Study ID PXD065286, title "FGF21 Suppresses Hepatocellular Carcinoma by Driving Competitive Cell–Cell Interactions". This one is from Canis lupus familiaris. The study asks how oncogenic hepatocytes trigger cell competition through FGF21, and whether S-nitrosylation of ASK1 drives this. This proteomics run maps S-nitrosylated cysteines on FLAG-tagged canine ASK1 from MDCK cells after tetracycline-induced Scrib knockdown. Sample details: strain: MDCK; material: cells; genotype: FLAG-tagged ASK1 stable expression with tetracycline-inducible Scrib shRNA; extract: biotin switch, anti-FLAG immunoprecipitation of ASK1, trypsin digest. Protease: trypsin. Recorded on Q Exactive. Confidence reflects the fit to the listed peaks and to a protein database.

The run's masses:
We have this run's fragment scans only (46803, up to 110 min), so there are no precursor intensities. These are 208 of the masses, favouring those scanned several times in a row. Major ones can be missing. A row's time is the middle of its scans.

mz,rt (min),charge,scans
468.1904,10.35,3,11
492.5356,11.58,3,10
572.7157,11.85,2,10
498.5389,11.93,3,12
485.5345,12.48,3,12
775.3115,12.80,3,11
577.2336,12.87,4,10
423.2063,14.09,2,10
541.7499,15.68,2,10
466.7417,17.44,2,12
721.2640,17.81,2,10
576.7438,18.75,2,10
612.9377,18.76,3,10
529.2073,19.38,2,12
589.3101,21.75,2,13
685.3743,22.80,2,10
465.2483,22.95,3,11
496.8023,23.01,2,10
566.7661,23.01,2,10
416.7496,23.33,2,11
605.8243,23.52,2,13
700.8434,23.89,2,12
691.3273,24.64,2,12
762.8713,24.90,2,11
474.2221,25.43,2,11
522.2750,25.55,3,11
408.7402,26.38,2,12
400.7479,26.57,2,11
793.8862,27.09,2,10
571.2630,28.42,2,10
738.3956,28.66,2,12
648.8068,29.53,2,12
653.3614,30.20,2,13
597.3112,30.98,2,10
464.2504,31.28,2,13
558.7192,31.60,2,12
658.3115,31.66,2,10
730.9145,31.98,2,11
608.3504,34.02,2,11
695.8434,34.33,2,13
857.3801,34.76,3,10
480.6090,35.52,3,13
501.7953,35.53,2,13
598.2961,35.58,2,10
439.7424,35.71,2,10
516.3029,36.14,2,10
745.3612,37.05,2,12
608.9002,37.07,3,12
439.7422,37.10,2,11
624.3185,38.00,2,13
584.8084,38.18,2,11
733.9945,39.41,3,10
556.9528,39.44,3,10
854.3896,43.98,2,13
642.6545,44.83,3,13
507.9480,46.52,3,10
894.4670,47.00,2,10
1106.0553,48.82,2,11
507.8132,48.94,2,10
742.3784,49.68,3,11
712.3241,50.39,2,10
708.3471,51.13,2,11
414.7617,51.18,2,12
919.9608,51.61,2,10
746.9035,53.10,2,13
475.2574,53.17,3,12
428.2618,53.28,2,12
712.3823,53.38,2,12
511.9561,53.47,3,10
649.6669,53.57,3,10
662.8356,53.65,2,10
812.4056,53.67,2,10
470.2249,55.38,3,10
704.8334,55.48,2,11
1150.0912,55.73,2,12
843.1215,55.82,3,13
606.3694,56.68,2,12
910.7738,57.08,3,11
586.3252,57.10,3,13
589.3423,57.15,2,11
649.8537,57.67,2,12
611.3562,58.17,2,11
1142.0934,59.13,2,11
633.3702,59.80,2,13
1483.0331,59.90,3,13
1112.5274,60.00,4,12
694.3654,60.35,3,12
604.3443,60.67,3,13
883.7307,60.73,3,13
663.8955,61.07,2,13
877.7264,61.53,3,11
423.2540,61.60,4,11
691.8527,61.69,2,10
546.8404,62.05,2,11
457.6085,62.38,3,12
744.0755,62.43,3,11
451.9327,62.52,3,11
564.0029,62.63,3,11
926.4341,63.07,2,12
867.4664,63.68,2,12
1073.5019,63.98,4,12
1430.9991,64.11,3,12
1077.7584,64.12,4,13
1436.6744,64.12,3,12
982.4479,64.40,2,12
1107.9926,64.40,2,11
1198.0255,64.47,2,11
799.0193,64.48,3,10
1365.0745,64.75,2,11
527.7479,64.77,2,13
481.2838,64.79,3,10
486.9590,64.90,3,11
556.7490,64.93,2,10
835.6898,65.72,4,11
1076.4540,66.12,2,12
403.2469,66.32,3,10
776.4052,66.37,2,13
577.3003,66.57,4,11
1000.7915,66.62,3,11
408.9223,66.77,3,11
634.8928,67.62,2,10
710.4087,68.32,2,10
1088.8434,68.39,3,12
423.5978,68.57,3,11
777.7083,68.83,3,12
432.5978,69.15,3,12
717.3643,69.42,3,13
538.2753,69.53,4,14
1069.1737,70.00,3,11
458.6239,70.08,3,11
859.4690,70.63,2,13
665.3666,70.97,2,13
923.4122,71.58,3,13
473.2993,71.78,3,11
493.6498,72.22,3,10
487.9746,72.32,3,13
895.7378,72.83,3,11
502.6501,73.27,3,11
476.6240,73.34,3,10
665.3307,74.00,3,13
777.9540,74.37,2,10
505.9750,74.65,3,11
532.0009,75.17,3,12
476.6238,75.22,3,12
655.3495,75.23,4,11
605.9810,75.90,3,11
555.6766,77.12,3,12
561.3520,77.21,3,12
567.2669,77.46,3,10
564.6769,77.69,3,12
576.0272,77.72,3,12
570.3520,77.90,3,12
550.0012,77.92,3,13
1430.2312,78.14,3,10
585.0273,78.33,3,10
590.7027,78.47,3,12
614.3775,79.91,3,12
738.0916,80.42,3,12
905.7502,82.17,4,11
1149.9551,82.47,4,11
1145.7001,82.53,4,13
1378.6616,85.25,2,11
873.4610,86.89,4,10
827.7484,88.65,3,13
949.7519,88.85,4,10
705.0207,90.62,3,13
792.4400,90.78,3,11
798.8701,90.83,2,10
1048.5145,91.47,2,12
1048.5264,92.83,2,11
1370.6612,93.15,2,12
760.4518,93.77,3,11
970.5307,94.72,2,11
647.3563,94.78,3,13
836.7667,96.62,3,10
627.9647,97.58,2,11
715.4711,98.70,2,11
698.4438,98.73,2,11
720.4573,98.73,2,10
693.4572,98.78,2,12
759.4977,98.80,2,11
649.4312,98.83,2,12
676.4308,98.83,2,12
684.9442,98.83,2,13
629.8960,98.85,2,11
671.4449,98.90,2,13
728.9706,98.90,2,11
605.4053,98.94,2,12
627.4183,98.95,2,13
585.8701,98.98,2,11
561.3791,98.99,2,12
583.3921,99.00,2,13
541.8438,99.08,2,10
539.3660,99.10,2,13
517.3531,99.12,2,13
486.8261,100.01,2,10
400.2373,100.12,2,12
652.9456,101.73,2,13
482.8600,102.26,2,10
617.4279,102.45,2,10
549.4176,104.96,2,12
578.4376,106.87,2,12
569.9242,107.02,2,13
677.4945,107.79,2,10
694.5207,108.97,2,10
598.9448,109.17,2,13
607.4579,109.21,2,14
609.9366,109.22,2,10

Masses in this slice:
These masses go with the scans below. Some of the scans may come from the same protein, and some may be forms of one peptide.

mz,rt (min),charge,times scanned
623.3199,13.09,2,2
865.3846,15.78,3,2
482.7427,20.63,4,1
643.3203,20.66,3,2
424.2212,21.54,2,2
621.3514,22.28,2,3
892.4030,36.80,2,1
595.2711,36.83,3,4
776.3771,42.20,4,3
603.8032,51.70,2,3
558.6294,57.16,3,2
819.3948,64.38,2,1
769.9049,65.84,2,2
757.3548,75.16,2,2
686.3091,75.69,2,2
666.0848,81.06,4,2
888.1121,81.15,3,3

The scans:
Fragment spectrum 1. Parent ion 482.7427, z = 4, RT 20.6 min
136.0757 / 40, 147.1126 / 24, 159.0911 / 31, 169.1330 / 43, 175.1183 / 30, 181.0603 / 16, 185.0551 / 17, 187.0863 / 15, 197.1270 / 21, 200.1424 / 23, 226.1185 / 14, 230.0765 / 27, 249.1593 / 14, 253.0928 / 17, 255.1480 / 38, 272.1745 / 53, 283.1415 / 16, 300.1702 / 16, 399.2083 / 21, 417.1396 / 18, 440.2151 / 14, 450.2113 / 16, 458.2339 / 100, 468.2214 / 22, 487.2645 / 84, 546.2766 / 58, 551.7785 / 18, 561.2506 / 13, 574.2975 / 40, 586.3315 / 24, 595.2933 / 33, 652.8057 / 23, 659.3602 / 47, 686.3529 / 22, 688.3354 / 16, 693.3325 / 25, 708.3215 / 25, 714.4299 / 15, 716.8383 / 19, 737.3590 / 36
Peptide matches:
- WLPVQDSGSEDKKPGER (prob. 99%)
Source protein: Signal peptidase complex subunit 1 (SPCS1, P83362)
Annotation: 175.1183 [y1], 458.2339 [y4], 586.3315 [y5], 714.4299 [y6], 551.7785 [y10(2+)], 595.2933 [y11(2+)], 652.8057 [y12(2+)], 716.8383 [y13(2+)], 300.1702 [b2], 708.3215 [y13-NH3(2+)], 272.1745 [a2], 440.2151 [int. PVQD], 159.0911 [W immonium]

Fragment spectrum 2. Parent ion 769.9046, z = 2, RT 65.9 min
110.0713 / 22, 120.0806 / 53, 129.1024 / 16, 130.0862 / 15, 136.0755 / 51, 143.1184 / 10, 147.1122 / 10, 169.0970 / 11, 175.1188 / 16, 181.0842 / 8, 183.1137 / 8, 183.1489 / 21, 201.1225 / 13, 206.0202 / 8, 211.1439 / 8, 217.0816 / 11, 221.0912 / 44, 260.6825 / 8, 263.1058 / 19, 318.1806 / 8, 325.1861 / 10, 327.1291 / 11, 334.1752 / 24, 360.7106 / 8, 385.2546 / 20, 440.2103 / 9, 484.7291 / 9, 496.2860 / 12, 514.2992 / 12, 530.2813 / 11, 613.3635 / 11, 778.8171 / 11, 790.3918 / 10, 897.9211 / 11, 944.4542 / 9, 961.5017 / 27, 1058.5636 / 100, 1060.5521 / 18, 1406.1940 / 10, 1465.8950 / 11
Peptide matches:
- YGLFPANYVELRP (prob. 99%)
Source protein: Src substrate cortactin (A0A8C0RT67)
Annotation: 385.2546 [y3], 514.2992 [y4], 613.3635 [y5], 961.5017 [y8], 1058.5636 [y9], 221.0912 [b2], 334.1752 [b3], 496.2860 [y4-H2O], 169.0970 [int. PA], 318.1806 [int. GLF], 120.0806 [F immonium], 136.0755 [Y immonium]

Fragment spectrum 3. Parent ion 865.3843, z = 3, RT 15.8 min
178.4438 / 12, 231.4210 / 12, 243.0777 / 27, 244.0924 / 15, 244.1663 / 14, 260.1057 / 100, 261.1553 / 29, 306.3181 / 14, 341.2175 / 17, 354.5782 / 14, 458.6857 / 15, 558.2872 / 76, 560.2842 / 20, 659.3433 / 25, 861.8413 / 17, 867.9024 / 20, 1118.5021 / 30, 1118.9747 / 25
Peptide matches:
- MQVDQEEPHAEEQQQQTPAENK (prob. 90%)
Source protein: Heat shock 70 kDa protein 4 (HSPA4, Q2TFN9)
Annotation: 261.1553 [y2], 558.2872 [y5], 867.9024 [y15(2+)], 260.1057 [b2], 243.0777 [b2-NH3], 244.0924 [int. DQ]

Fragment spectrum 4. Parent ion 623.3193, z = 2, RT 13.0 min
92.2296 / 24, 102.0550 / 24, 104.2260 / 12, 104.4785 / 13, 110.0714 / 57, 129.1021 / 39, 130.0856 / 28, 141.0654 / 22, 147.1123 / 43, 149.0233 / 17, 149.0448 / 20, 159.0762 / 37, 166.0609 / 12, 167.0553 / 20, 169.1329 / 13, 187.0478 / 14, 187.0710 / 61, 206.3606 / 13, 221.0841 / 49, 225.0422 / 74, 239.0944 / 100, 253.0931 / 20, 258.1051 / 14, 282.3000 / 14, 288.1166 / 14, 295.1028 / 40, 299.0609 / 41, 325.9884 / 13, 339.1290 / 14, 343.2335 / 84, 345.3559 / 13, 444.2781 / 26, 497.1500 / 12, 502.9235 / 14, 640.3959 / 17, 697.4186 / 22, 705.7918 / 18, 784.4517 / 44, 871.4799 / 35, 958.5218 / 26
Peptide matches:
- GETSSSGPVTPVK (prob. 99%)
Source protein: Golgin A3 (GOLGA3, A0A8C0PBI3)
Annotation: 147.1123 [y1], 343.2335 [y3], 444.2781 [y4], 640.3959 [y6], 697.4186 [y7], 784.4517 [y8], 871.4799 [y9], 958.5218 [y10], 187.0710 [b2], 288.1166 [b3], 129.1021 [y1-H2O], 130.0856 [y1-NH3], 159.0762 [a2], 102.0550 [E immonium]

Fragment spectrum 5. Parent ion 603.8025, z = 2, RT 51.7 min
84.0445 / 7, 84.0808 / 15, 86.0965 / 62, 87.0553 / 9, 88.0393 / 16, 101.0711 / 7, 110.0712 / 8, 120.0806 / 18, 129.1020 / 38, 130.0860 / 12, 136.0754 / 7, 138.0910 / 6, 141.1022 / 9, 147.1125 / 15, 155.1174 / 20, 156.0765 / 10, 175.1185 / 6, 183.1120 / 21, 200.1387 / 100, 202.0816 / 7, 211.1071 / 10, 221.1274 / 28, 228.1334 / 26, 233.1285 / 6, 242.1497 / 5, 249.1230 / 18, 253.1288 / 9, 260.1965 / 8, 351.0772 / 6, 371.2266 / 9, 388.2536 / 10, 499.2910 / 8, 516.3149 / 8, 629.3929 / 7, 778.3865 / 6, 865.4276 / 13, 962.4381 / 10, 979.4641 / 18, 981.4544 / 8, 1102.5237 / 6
Peptide matches:
- NLNSC[+45.9877]LQQLK (prob. 90%)
Source protein: Golgin A3 (GOLGA3, A0A8C0PBI3)
Annotation: 147.1125 [y1], 260.1965 [y2], 388.2536 [y3], 516.3149 [y4], 629.3929 [y5], 778.3865 [y6], 865.4276 [y7], 979.4641 [y8], 228.1334 [b2], 129.1020 [y1-H2O], 130.0860 [y1-NH3], 371.2266 [y3-NH3], 499.2910 [y4-NH3], 962.4381 [y8-NH3], 211.1071 [b2-NH3], 87.0553 [a1], 200.1387 [a2], 202.0816 [int. NS], 242.1497 [int. LQ], 351.0772 [int. NSC[+45.9877]], 84.0445 [Q-NH3 immonium], 84.0808 [K-NH3 immonium], 86.0965 [L/I immonium], 101.0711 [Q immonium]

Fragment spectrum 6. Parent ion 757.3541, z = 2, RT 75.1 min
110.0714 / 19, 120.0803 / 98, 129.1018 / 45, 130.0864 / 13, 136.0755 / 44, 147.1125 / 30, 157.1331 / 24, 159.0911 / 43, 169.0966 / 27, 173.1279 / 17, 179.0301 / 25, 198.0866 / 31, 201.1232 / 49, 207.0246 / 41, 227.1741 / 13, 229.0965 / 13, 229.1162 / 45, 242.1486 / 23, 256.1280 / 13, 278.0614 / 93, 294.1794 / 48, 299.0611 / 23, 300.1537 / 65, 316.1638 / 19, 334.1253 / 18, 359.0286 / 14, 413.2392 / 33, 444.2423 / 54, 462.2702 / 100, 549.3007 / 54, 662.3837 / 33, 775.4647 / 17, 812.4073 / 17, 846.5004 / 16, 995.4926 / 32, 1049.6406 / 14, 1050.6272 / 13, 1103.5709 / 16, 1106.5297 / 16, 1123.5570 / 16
Peptide matches:
- GC[+45.9877]ALQC[+45.9877]AILSPAFK (prob. 90%)
Source protein: Heat shock 70 kDa protein 4 (HSPA4, Q2TFN9)
Annotation: 147.1125 [y1], 294.1794 [y2], 462.2702 [y4], 549.3007 [y5], 662.3837 [y6], 775.4647 [y7], 846.5004 [y8], 995.4926 [y9], 1123.5570 [y10], 207.0246 [b2], 278.0614 [b3], 129.1018 [y1-H2O], 130.0864 [y1-NH3], 1106.5297 [y10-NH3], 179.0301 [a2], 169.0966 [int. PA], 173.1279 [int. LS-CO], 201.1232 [int. LS], 227.1741 [int. IL], 242.1486 [int. LQ], 256.1280 [int. SPA], 316.1638 [int. PAF], 334.1253 [int. C[+45.9877]AL], 120.0803 [F immonium]

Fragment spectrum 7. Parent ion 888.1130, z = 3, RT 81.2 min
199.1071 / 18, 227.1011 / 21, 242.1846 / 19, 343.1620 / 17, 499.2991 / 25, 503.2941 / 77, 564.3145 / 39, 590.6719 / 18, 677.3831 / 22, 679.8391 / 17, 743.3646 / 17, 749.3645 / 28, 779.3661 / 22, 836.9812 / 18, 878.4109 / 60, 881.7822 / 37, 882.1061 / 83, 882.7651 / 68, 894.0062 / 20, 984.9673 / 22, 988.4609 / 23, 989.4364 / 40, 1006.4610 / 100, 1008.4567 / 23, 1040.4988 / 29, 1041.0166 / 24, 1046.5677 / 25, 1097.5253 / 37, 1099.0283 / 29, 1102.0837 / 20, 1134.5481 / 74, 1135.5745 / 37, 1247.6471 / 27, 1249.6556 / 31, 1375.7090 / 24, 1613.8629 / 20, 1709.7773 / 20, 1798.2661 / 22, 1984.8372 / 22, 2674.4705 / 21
Peptide matches:
- EPLKNLNSC[+45.9877]LQQLKQEMDSLQR with an M+1 precursor (prob. 90%)
Source protein: Golgin A3 (GOLGA3, A0A8C0PBI3)
Annotation: 503.2941 [y4], 749.3645 [y6], 878.4109 [y7], 1006.4610 [y8], 1134.5481 [y9], 1247.6471 [y10], 1375.7090 [y11], 1040.4988 [y17(2+)], 1097.5253 [y18(2+)], 227.1011 [b2], 988.4609 [y8-H2O], 989.4364 [y8-NH3], 679.8391 [y11-NH3(2+)], 743.3646 [y12-H2O(2+)], 564.3145 [b5-H2O], 199.1071 [a2], 881.7822 [p-H2O(3+)], 882.1061 [p-NH3(3+)], 242.1846 [int. LK]

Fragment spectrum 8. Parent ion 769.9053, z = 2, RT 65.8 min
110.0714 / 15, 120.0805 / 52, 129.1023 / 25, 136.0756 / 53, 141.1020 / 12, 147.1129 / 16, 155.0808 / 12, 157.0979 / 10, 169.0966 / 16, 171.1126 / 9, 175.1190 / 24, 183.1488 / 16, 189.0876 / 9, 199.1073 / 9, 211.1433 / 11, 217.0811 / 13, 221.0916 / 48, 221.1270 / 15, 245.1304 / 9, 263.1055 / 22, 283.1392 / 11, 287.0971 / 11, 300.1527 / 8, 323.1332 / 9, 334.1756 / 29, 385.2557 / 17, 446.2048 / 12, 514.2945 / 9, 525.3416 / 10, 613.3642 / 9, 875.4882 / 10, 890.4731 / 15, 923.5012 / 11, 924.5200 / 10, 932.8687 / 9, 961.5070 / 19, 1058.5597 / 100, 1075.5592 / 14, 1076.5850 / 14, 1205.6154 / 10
The same precursor as scan 2 and at about the same time. Recurring here: scan 2's b2, b3, y3, y4, y5, y8 and y9.
Peptide matches:
- YGLFPANYVELRP (prob. 99%)
Source protein: Src substrate cortactin (A0A8C0RT67)
Annotation: 385.2557 [y3], 514.2945 [y4], 613.3642 [y5], 890.4731 [y7], 961.5070 [y8], 1058.5597 [y9], 1205.6154 [y10], 221.0916 [b2], 334.1756 [b3], 141.1020 [int. PA-CO], 169.0966 [int. PA], 171.1126 [int. GL], 283.1392 [int. PAN], 446.2048 [int. PANY], 120.0805 [F immonium], 136.0756 [Y immonium]

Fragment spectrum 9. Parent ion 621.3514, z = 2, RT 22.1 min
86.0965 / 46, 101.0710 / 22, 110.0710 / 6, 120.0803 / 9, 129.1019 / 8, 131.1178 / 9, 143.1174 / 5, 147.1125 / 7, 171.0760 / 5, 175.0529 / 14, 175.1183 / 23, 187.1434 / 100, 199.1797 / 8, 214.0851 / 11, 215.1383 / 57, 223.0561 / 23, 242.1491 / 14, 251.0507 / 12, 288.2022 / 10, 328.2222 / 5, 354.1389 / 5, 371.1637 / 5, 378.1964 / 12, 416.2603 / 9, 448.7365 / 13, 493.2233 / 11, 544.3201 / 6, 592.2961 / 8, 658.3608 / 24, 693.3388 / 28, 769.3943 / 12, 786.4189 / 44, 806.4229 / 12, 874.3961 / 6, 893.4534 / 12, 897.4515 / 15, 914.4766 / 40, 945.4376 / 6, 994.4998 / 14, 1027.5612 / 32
Peptide matches:
- TLLQQNQQLR (prob. 99%)
Source protein: Golgin A3 (GOLGA3, A0A8C0PBI3)
Annotation: 175.1183 [y1], 288.2022 [y2], 416.2603 [y3], 544.3201 [y4], 658.3608 [y5], 786.4189 [y6], 914.4766 [y7], 1027.5612 [y8], 215.1383 [b2], 328.2222 [b3], 769.3943 [y6-NH3], 897.4515 [y7-NH3], 187.1434 [a2], 242.1491 [int. LQ], 371.1637 [int. QQN], 86.0965 [L/I immonium], 101.0710 [Q immonium]

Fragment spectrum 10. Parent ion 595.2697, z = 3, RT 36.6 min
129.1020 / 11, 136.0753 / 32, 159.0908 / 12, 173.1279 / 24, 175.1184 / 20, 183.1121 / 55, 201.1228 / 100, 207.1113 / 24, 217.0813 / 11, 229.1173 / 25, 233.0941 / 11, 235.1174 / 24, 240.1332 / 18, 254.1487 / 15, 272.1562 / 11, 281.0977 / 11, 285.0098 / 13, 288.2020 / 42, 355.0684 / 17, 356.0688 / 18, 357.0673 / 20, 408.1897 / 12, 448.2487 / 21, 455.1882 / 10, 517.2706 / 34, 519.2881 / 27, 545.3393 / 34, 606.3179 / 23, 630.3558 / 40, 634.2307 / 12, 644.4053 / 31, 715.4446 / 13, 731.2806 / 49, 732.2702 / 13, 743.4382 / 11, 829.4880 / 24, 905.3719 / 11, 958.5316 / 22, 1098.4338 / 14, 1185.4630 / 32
Peptide matches:
- EVLGTVSTEHPHSEC[+45.9877]L (prob. 90%)
Source protein: Golgin A3 (GOLGA3, A0A8C0PBI3)
Annotation: 281.0977 [y2], 634.2307 [y5], 731.2806 [y6], 1098.4338 [y9], 1185.4630 [y10], 229.1173 [b2], 201.1228 [a2], 455.1882 [int. STEH]

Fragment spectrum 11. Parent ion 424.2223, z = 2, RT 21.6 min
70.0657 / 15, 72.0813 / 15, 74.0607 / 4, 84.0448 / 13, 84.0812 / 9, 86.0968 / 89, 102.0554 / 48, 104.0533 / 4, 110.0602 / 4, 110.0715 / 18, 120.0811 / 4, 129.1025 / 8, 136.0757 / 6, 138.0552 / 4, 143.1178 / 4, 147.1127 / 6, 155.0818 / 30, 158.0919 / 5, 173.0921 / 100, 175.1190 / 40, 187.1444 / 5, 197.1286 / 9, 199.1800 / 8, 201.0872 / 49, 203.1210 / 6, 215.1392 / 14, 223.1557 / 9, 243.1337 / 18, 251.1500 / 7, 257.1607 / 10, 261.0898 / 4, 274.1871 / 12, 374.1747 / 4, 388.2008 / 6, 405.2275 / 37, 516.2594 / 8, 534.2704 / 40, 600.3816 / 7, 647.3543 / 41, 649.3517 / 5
Peptide matches:
- AELEMVR (prob. 99%)
Source protein: Golgin A3 (GOLGA3, A0A8C0PBI3)
Annotation: 175.1190 [y1], 274.1871 [y2], 405.2275 [y3], 534.2704 [y4], 647.3543 [y5], 201.0872 [b2], 158.0919 [y1-NH3], 257.1607 [y2-NH3], 388.2008 [y3-NH3], 516.2594 [y4-H2O], 173.0921 [a2], 215.1392 [int. EL-CO], 243.1337 [int. EL], 261.0898 [int. EM], 374.1747 [int. LEM], 72.0813 [V immonium], 84.0448 [E-H2O immonium], 86.0968 [L/I immonium], 102.0554 [E immonium], 104.0533 [M immonium]

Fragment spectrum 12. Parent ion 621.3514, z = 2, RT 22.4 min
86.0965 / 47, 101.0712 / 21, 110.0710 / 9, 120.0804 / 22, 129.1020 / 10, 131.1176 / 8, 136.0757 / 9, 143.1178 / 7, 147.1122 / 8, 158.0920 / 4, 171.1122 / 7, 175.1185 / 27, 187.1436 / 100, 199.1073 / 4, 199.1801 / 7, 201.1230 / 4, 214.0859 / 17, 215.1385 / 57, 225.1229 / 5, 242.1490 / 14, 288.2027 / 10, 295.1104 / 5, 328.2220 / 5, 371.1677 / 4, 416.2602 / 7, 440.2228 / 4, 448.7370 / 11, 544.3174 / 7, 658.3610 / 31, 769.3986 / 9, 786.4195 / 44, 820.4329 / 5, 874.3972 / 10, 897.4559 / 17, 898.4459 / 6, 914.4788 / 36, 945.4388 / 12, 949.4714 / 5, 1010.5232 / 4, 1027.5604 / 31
Same precursor as scan 9 and at about the same time. Recurring here: that scan's y1, y2, y3, y4, y5, y6, y7 and y8.
Peptide matches:
- TLLQQNQQLR (prob. 99%)
Source protein: Golgin A3 (GOLGA3, A0A8C0PBI3)
Annotation: 175.1185 [y1], 288.2027 [y2], 416.2602 [y3], 544.3174 [y4], 658.3610 [y5], 786.4195 [y6], 914.4788 [y7], 1027.5604 [y8], 215.1385 [b2], 328.2220 [b3], 158.0920 [y1-NH3], 769.3986 [y6-NH3], 897.4559 [y7-NH3], 187.1436 [a2], 242.1490 [int. LQ], 371.1677 [int. QQN], 86.0965 [L/I immonium], 101.0712 [Q immonium]

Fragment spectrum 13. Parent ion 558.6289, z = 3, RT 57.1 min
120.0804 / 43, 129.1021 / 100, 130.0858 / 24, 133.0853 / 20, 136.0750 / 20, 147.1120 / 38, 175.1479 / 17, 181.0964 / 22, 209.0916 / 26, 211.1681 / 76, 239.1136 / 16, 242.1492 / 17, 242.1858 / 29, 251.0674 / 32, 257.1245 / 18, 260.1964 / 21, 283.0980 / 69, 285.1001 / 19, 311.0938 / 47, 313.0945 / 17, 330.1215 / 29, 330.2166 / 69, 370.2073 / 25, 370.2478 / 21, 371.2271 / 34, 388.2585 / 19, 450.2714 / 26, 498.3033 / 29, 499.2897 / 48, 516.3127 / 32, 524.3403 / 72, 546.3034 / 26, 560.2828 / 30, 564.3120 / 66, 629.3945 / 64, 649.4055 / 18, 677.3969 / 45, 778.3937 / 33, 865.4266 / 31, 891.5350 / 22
Compared with scan 5, this peptide measures about 467.27 Da heavier. Recurring here: that scan's y1, y2, y3, y4, y5, y6 and y7.
Peptide matches:
- EPLKNLNSC[+45.9877]LQQLK (prob. 90%)
Source protein: Golgin A3 (GOLGA3, A0A8C0PBI3)
Annotation: 147.1120 [y1], 260.1964 [y2], 388.2585 [y3], 516.3127 [y4], 629.3945 [y5], 778.3937 [y6], 865.4266 [y7], 129.1021 [y1-H2O], 130.0858 [y1-NH3], 242.1858 [y2-H2O], 371.2271 [y3-NH3], 498.3033 [y4-H2O], 499.2897 [y4-NH3], 209.0916 [b2-H2O], 450.2714 [b4-H2O], 564.3120 [b5-H2O], 677.3969 [b6-H2O], 370.2073 [int. LQQ]

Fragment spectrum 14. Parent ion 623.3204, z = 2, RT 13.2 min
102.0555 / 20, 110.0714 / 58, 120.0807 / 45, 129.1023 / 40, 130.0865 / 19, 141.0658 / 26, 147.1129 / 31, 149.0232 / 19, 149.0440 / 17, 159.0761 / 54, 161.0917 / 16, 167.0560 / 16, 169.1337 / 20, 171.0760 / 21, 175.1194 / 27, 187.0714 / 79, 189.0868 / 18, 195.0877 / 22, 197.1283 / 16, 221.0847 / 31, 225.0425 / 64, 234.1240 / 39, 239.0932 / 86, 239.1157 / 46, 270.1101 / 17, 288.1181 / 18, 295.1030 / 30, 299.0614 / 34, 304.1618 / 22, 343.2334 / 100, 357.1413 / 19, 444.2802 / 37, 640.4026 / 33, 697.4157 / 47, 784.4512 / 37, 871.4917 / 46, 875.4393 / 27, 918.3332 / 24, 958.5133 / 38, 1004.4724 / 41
Same precursor as scan 4 and at about the same time. The peaks in common include that scan's y1, y3, y4, y6, y7, y8, y9 and y10.
Peptide matches:
- GETSSSGPVTPVK (prob. 99%)
Source protein: Golgin A3 (GOLGA3, A0A8C0PBI3)
Annotation: 147.1129 [y1], 343.2334 [y3], 444.2802 [y4], 640.4026 [y6], 697.4157 [y7], 784.4512 [y8], 871.4917 [y9], 958.5133 [y10], 187.0714 [b2], 288.1181 [b3], 129.1023 [y1-H2O], 130.0865 [y1-NH3], 270.1101 [b3-H2O], 357.1413 [b4-H2O], 159.0761 [a2], 161.0917 [int. TS-CO], 169.1337 [int. PV-CO], 171.0760 [int. TS-H2O], 189.0868 [int. TS], 197.1283 [int. PV], 102.0555 [E immonium]

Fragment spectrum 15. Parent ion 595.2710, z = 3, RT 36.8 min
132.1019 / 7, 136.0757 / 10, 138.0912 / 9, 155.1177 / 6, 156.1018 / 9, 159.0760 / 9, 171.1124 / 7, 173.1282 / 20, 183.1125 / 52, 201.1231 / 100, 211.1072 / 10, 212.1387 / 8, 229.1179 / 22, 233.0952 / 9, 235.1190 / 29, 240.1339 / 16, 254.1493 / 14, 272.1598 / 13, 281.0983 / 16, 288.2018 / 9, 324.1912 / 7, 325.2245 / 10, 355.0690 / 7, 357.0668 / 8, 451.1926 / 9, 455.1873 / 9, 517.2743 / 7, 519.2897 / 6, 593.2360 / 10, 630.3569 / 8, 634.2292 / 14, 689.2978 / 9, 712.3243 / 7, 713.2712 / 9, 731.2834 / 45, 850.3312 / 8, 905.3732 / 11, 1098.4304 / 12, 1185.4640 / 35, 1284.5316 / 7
Same precursor as scan 10 and at about the same time. Shared peaks include that scan's b2, y2, y5, y6, y9 and y10.
Peptide matches:
- EVLGTVSTEHPHSEC[+45.9877]L (prob. 90%)
Source protein: Golgin A3 (GOLGA3, A0A8C0PBI3)
Annotation: 132.1019 [y1], 281.0983 [y2], 634.2292 [y5], 731.2834 [y6], 1098.4304 [y9], 1185.4640 [y10], 593.2360 [y10(2+)], 1284.5316 [y11], 229.1179 [b2], 713.2712 [y6-H2O], 850.3312 [y7-H2O], 211.1072 [b2-H2O], 324.1912 [b3-H2O], 201.1231 [a2], 159.0760 [int. GT], 171.1124 [int. LG], 235.1190 [int. HP], 254.1493 [int. LGT-H2O], 272.1598 [int. LGT], 451.1926 [int. PHSE], 455.1873 [int. STEH]

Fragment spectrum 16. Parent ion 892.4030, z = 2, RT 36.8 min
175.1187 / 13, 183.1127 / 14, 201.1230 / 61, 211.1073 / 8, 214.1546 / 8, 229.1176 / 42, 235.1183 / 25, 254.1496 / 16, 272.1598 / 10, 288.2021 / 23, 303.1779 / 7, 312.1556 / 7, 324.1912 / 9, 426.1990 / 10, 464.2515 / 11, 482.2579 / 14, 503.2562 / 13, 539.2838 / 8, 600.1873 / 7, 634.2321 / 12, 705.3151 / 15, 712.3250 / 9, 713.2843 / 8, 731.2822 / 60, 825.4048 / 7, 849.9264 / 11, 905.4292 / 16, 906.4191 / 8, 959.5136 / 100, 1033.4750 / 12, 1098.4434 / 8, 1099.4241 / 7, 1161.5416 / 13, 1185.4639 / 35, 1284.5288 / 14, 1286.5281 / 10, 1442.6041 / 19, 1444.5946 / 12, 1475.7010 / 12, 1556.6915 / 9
The same neutral mass as scan 15, at another charge and at about the same time. Recurring here: that scan's b2, y5, y6, y9, y10 and y11.
Peptide matches:
- EVLGTVSTEHPHSEC[+45.9877]L (prob. 90%)
Source protein: Golgin A3 (GOLGA3, A0A8C0PBI3)
Annotation: 634.2321 [y5], 731.2822 [y6], 1098.4434 [y9], 1185.4639 [y10], 1284.5288 [y11], 1442.6041 [y13], 229.1176 [b2], 211.1073 [b2-H2O], 324.1912 [b3-H2O], 482.2579 [b5-H2O], 201.1230 [a2], 235.1183 [int. HP], 254.1496 [int. LGT-H2O], 272.1598 [int. LGT], 600.1873 [int. PHSEC[+45.9877]]

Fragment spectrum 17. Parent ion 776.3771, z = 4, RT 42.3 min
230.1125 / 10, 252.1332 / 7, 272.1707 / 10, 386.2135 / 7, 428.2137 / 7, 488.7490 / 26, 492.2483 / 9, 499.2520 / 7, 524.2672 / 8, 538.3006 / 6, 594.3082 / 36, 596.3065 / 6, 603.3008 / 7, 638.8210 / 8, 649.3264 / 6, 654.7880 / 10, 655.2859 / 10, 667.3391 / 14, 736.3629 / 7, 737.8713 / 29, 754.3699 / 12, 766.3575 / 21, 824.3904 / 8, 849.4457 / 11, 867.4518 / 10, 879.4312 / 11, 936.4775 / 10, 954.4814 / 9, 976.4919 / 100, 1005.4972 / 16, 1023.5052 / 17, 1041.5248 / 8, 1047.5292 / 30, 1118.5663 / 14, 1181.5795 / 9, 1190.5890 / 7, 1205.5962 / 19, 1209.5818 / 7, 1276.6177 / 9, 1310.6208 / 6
Peptide matches:
- TVTVHESLSSWTQGDPTASAAPLGDHANPR (prob. 99%)
Source protein: Golgin A3 (GOLGA3, A0A8C0PBI3)
Annotation: 272.1707 [y2], 386.2135 [y3], 594.3082 [y5], 766.3575 [y7], 879.4312 [y8], 976.4919 [y9], 488.7490 [y9(2+)], 1047.5292 [y10], 524.2672 [y10(2+)], 1118.5663 [y11], 1205.5962 [y12], 603.3008 [y12(2+)], 638.8210 [y13(2+)], 737.8713 [y15(2+)], 492.2483 [y15(3+)], 538.3006 [b5], 667.3391 [b6], 754.3699 [b7], 867.4518 [b8], 954.4814 [b9], 1041.5248 [b10], 649.3264 [b6-H2O], 736.3629 [b7-H2O], 849.4457 [b8-H2O], 936.4775 [b9-H2O], 1023.5052 [b10-H2O], 1209.5818 [b11-H2O], 1310.6208 [b12-H2O], 230.1125 [int. TQ], 428.2137 [int. PTASA], 499.2520 [int. PTASAA]

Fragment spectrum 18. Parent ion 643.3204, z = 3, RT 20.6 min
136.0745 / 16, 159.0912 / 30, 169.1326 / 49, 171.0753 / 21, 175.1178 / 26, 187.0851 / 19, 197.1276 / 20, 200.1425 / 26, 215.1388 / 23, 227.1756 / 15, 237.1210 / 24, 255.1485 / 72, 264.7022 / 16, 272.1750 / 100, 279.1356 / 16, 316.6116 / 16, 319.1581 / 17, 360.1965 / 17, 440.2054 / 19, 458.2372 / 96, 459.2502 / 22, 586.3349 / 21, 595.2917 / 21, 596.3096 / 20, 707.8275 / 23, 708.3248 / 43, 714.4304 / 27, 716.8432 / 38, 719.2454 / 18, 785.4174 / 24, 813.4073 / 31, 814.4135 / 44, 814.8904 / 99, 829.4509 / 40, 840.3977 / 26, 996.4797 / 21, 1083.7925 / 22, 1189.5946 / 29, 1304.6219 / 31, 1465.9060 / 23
The same neutral mass as scan 1, in a different charge state and at about the same time. Shared peaks include scan 1's y1, y4, y5, y6, y11(2+) and y13(2+).
Peptide matches:
- WLPVQDSGSEDKKPGER (prob. 99%)
Source protein: Signal peptidase complex subunit 1 (SPCS1, P83362)
Annotation: 175.1178 [y1], 458.2372 [y4], 586.3349 [y5], 714.4304 [y6], 829.4509 [y7], 1189.5946 [y11], 595.2917 [y11(2+)], 1304.6219 [y12], 716.8432 [y13(2+)], 814.8904 [y15(2+)], 707.8275 [y13-H2O(2+)], 708.3248 [y13-NH3(2+)], 272.1750 [a2], 169.1326 [int. PV-CO], 197.1276 [int. PV], 159.0912 [W immonium]

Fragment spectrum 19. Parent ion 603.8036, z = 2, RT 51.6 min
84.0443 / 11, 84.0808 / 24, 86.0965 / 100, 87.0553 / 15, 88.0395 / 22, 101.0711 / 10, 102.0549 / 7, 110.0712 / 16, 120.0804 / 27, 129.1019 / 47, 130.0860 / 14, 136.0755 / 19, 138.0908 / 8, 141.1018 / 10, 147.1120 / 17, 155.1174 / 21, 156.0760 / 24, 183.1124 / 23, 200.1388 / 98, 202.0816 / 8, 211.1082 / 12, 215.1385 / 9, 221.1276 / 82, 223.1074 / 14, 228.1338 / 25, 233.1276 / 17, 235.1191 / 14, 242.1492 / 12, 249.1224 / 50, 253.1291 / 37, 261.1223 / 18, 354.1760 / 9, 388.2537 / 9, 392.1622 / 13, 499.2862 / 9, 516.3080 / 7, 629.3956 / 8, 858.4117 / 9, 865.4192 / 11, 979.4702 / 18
Same precursor as scan 5 and at about the same time. Recurring here: scan 5's b2, y1, y3, y4, y5, y7 and y8.
Peptide matches:
- NLNSC[+45.9877]LQQLK (prob. 90%)
Source protein: Golgin A3 (GOLGA3, A0A8C0PBI3)
Annotation: 147.1120 [y1], 388.2537 [y3], 516.3080 [y4], 629.3956 [y5], 865.4192 [y7], 979.4702 [y8], 228.1338 [b2], 129.1019 [y1-H2O], 130.0860 [y1-NH3], 499.2862 [y4-NH3], 211.1082 [b2-NH3], 87.0553 [a1], 200.1388 [a2], 84.0443 [Q-NH3 immonium], 84.0808 [K-NH3 immonium], 86.0965 [L/I immonium], 101.0711 [Q immonium]

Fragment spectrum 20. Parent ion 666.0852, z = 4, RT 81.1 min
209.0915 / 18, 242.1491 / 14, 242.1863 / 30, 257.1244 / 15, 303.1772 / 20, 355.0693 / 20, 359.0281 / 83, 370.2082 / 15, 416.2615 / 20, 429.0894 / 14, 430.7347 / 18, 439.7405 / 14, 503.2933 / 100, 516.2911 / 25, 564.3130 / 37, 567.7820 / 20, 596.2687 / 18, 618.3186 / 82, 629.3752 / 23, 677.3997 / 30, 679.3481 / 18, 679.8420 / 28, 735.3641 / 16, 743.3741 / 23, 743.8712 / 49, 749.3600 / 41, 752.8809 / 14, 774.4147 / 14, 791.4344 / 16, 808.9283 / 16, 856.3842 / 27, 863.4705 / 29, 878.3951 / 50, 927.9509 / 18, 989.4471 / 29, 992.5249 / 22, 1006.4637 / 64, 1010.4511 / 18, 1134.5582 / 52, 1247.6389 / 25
Peptide matches:
- EPLKNLNSC[+45.9877]LQQLKQEMDSLQR (prob. 90%)
Source protein: Golgin A3 (GOLGA3, A0A8C0PBI3)
Annotation: 303.1772 [y2], 416.2615 [y3], 503.2933 [y4], 618.3186 [y5], 749.3600 [y6], 878.3951 [y7], 1006.4637 [y8], 1134.5582 [y9], 567.7820 [y9(2+)], 1247.6389 [y10], 808.9283 [y13(2+)], 679.3481 [y11-H2O(2+)], 679.8420 [y11-NH3(2+)], 743.3741 [y12-H2O(2+)], 743.8712 [y12-NH3(2+)], 209.0915 [b2-H2O], 564.3130 [b5-H2O], 677.3997 [b6-H2O], 791.4344 [b7-H2O], 439.7405 [b8-H2O(2+)], 242.1491 [int. LQ], 242.1863 [int. LK], 257.1244 [int. QQ], 370.2082 [int. LQQ]

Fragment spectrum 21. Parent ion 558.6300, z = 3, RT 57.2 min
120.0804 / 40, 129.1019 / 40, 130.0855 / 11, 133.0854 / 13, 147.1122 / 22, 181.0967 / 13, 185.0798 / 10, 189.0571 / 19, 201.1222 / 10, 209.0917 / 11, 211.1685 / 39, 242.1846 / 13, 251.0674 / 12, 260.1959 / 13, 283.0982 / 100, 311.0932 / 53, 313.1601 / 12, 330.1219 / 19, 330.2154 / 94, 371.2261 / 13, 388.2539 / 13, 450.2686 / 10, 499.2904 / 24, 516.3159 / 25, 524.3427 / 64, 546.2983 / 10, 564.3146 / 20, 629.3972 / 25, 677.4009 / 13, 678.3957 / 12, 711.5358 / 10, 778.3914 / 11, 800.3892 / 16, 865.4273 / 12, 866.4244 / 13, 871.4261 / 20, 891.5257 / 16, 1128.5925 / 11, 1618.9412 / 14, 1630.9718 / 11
Same precursor as scan 13 and at about the same time. The peaks in common include scan 13's y1, y2, y3, y4, y5, y6 and y7.
Peptide matches:
- EPLKNLNSC[+45.9877]LQQLK (prob. 90%)
Source protein: Golgin A3 (GOLGA3, A0A8C0PBI3)
Annotation: 147.1122 [y1], 260.1959 [y2], 388.2539 [y3], 516.3159 [y4], 629.3972 [y5], 778.3914 [y6], 865.4273 [y7], 129.1019 [y1-H2O], 130.0855 [y1-NH3], 242.1846 [y2-H2O], 371.2261 [y3-NH3], 499.2904 [y4-NH3], 209.0917 [b2-H2O], 450.2686 [b4-H2O], 564.3146 [b5-H2O], 677.4009 [b6-H2O], 866.4244 [y7 isotope]

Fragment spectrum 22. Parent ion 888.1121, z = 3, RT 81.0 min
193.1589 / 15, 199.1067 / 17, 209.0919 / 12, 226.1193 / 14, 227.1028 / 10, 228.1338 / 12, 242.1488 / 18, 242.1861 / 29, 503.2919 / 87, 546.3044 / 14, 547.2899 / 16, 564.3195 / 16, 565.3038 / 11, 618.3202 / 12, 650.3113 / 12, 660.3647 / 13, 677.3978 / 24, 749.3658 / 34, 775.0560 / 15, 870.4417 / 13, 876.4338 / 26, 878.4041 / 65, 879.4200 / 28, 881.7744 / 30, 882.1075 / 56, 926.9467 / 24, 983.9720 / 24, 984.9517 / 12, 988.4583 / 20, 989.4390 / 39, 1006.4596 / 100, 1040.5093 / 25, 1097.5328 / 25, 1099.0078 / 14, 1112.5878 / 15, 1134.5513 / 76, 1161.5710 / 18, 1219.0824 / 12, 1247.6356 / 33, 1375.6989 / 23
Peptide matches:
- EPLKNLNSC[+45.9877]LQQLKQEMDSLQR with an M+1 precursor (prob. 90%)
Source protein: Golgin A3 (GOLGA3, A0A8C0PBI3)
Annotation: 503.2919 [y4], 618.3202 [y5], 749.3658 [y6], 878.4041 [y7], 1006.4596 [y8], 1134.5513 [y9], 1247.6356 [y10], 1375.6989 [y11], 926.9467 [y15(2+)], 983.9720 [y16(2+)], 1040.5093 [y17(2+)], 1097.5328 [y18(2+)], 1161.5710 [y19(2+)], 227.1028 [b2], 988.4583 [y8-H2O], 989.4390 [y8-NH3], 209.0919 [b2-H2O], 564.3195 [b5-H2O], 565.3038 [b5-NH3], 677.3978 [b6-H2O], 199.1067 [a2], 881.7744 [p-H2O(3+)], 882.1075 [p-NH3(3+)], 228.1338 [int. NL], 242.1488 [int. LQ], 242.1861 [int. LK]

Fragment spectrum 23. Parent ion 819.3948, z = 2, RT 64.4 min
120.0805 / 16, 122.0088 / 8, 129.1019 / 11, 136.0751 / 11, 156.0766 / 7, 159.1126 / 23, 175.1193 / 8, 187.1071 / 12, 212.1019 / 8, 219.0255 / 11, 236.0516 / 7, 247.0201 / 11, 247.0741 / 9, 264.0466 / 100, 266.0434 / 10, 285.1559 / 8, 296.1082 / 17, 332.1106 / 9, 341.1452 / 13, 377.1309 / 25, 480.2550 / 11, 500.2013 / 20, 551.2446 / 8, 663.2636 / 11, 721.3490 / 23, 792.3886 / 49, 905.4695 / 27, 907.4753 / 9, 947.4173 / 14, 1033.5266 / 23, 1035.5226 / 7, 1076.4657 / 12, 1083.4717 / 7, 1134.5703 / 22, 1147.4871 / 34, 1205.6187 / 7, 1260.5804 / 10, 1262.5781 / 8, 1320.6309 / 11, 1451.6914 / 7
Peptide matches:
- SVMDATQIAGLNC[+45.9877]LR (prob. 90%)
Source protein: Heat shock 70 kDa protein 4 (HSPA4, Q2TFN9)
Annotation: 175.1193 [y1], 551.2446 [y4], 721.3490 [y6], 792.3886 [y7], 905.4695 [y8], 1033.5266 [y9], 1134.5703 [y10], 1205.6187 [y11], 1320.6309 [y12], 1451.6914 [y13], 187.1071 [b2], 159.1126 [a2], 285.1559 [int. GLN], 377.1309 [int. LNC[+45.9877]]

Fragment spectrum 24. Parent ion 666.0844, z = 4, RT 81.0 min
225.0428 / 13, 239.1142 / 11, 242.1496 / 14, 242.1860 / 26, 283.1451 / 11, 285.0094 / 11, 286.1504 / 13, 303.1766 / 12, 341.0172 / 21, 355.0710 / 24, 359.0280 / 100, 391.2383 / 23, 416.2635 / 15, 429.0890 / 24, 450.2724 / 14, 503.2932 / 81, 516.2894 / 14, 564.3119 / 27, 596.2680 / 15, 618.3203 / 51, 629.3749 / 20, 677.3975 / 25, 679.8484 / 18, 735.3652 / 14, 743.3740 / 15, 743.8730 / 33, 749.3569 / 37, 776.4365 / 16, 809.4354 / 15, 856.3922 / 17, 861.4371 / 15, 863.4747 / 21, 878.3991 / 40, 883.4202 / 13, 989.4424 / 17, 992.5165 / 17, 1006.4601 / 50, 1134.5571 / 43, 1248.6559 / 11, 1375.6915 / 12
The same precursor as scan 20 and at about the same time. Shared peaks include scan 20's y2, y3, y4, y5, y6, y7, y8 and y9.
Peptide matches:
- EPLKNLNSC[+45.9877]LQQLKQEMDSLQR (prob. 90%)
Source protein: Golgin A3 (GOLGA3, A0A8C0PBI3)
Annotation: 303.1766 [y2], 416.2635 [y3], 503.2932 [y4], 618.3203 [y5], 749.3569 [y6], 878.3991 [y7], 1006.4601 [y8], 1134.5571 [y9], 1375.6915 [y11], 883.4202 [y14(2+)], 286.1504 [y2-NH3], 989.4424 [y8-NH3], 679.8484 [y11-NH3(2+)], 743.3740 [y12-H2O(2+)], 743.8730 [y12-NH3(2+)], 450.2724 [b4-H2O], 564.3119 [b5-H2O], 677.3975 [b6-H2O], 242.1496 [int. LQ], 242.1860 [int. LK]

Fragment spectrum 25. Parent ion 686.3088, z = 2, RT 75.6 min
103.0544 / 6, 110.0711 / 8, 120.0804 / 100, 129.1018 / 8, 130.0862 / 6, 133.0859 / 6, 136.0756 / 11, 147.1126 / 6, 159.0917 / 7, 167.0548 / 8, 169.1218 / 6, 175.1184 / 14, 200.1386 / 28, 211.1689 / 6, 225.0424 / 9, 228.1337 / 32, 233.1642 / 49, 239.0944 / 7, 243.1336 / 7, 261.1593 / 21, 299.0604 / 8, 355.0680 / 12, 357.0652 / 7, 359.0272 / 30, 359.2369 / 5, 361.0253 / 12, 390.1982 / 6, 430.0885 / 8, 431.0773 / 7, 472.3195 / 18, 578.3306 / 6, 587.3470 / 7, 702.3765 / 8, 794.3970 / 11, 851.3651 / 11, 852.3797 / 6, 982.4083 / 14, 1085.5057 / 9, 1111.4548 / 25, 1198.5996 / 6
Peptide matches:
- FLEMC[+45.9877]DDLLAR (prob. 90%)
Source protein: Heat shock 70 kDa protein 4 (HSPA4, Q2TFN9)
Annotation: 175.1184 [y1], 359.2369 [y3], 472.3195 [y4], 587.3470 [y5], 702.3765 [y6], 851.3651 [y7], 982.4083 [y8], 1111.4548 [y9], 261.1593 [b2], 390.1982 [b3], 233.1642 [a2], 243.1336 [int. LE], 120.0804 [F immonium]

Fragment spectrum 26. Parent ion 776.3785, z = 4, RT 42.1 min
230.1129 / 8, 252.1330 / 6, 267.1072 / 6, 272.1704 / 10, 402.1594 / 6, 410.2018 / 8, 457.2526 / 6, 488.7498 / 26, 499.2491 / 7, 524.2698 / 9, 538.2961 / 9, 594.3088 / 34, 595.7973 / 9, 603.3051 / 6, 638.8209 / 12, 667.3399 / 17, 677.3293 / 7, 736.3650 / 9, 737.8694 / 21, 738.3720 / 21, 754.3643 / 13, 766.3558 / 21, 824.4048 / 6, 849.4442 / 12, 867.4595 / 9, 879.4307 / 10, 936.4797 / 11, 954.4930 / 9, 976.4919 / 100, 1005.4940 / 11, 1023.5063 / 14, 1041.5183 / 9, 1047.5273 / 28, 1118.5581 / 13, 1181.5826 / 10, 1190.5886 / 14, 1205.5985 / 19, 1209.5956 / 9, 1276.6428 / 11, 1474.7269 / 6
The same precursor as scan 17 and at about the same time. Shared peaks include scan 17's y9(2+), y10, y10(2+), y11, y12, y12(2+), y13(2+) and y15(2+).
Peptide matches:
- TVTVHESLSSWTQGDPTASAAPLGDHANPR (prob. 99%)
Source protein: Golgin A3 (GOLGA3, A0A8C0PBI3)
Annotation: 272.1704 [y2], 457.2526 [y4], 594.3088 [y5], 766.3558 [y7], 879.4307 [y8], 976.4919 [y9], 488.7498 [y9(2+)], 1047.5273 [y10], 524.2698 [y10(2+)], 1118.5581 [y11], 1205.5985 [y12], 603.3051 [y12(2+)], 1276.6428 [y13], 638.8209 [y13(2+)], 1474.7269 [y15], 737.8694 [y15(2+)], 538.2961 [b5], 667.3399 [b6], 754.3643 [b7], 867.4595 [b8], 954.4930 [b9], 1041.5183 [b10], 736.3650 [b7-H2O], 849.4442 [b8-H2O], 936.4797 [b9-H2O], 1023.5063 [b10-H2O], 1209.5956 [b11-H2O], 230.1129 [int. TQ], 267.1072 [int. HE], 402.1594 [int. TQGD], 499.2491 [int. PTASAA], 738.3720 [y15(2+) isotope]

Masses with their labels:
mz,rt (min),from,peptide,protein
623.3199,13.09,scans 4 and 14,GETSSSGPVTPVK,GOLGA3
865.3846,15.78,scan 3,MQVDQEEPHAEEQQQQTPAENK,HSPA4
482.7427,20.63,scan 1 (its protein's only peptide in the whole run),WLPVQDSGSEDKKPGER,SPCS1 (rests on one peptide)
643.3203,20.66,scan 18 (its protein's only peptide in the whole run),WLPVQDSGSEDKKPGER,SPCS1 (rests on one peptide)
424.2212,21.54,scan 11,AELEMVR,GOLGA3
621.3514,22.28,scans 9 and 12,TLLQQNQQLR,GOLGA3
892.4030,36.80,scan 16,EVLGTVSTEHPHSEC[+45.9877]L,GOLGA3
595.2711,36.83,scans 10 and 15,EVLGTVSTEHPHSEC[+45.9877]L,GOLGA3
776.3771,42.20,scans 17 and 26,TVTVHESLSSWTQGDPTASAAPLGDHANPR,GOLGA3
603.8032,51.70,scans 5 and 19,NLNSC[+45.9877]LQQLK,GOLGA3
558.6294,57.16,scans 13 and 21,EPLKNLNSC[+45.9877]LQQLK,GOLGA3
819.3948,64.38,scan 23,SVMDATQIAGLNC[+45.9877]LR,HSPA4
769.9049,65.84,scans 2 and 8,YGLFPANYVELRP,Src substrate cortactin (A0A8C0RT67)
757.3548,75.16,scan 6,GC[+45.9877]ALQC[+45.9877]AILSPAFK,HSPA4
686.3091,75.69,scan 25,FLEMC[+45.9877]DDLLAR,HSPA4
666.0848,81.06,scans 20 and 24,EPLKNLNSC[+45.9877]LQQLKQEMDSLQR,GOLGA3
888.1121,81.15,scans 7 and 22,EPLKNLNSC[+45.9877]LQQLKQEMDSLQR with an M+1 precursor,GOLGA3

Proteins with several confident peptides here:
- Scans 3, 6, 23 and 25: 4 peptides of Heat shock 70 kDa protein 4 (HSPA4, Q2TFN9). These scans cover residues 155-169, 306-316, 375-388 and 522-543 of its 840 residues.
- Scans 4, 5, 7, 9, 10, 11, 12, 13, 14, 15, 16, 17, 19, 20, 21, 22, 24 and 26: 8 peptides of Golgin A3 (GOLGA3, A0A8C0PBI3). These scans cover residues 1320-1326, 1352-1361, 1377-1389, 1413-1434, 1440-1469 and 1483-1498 of its 1498 residues.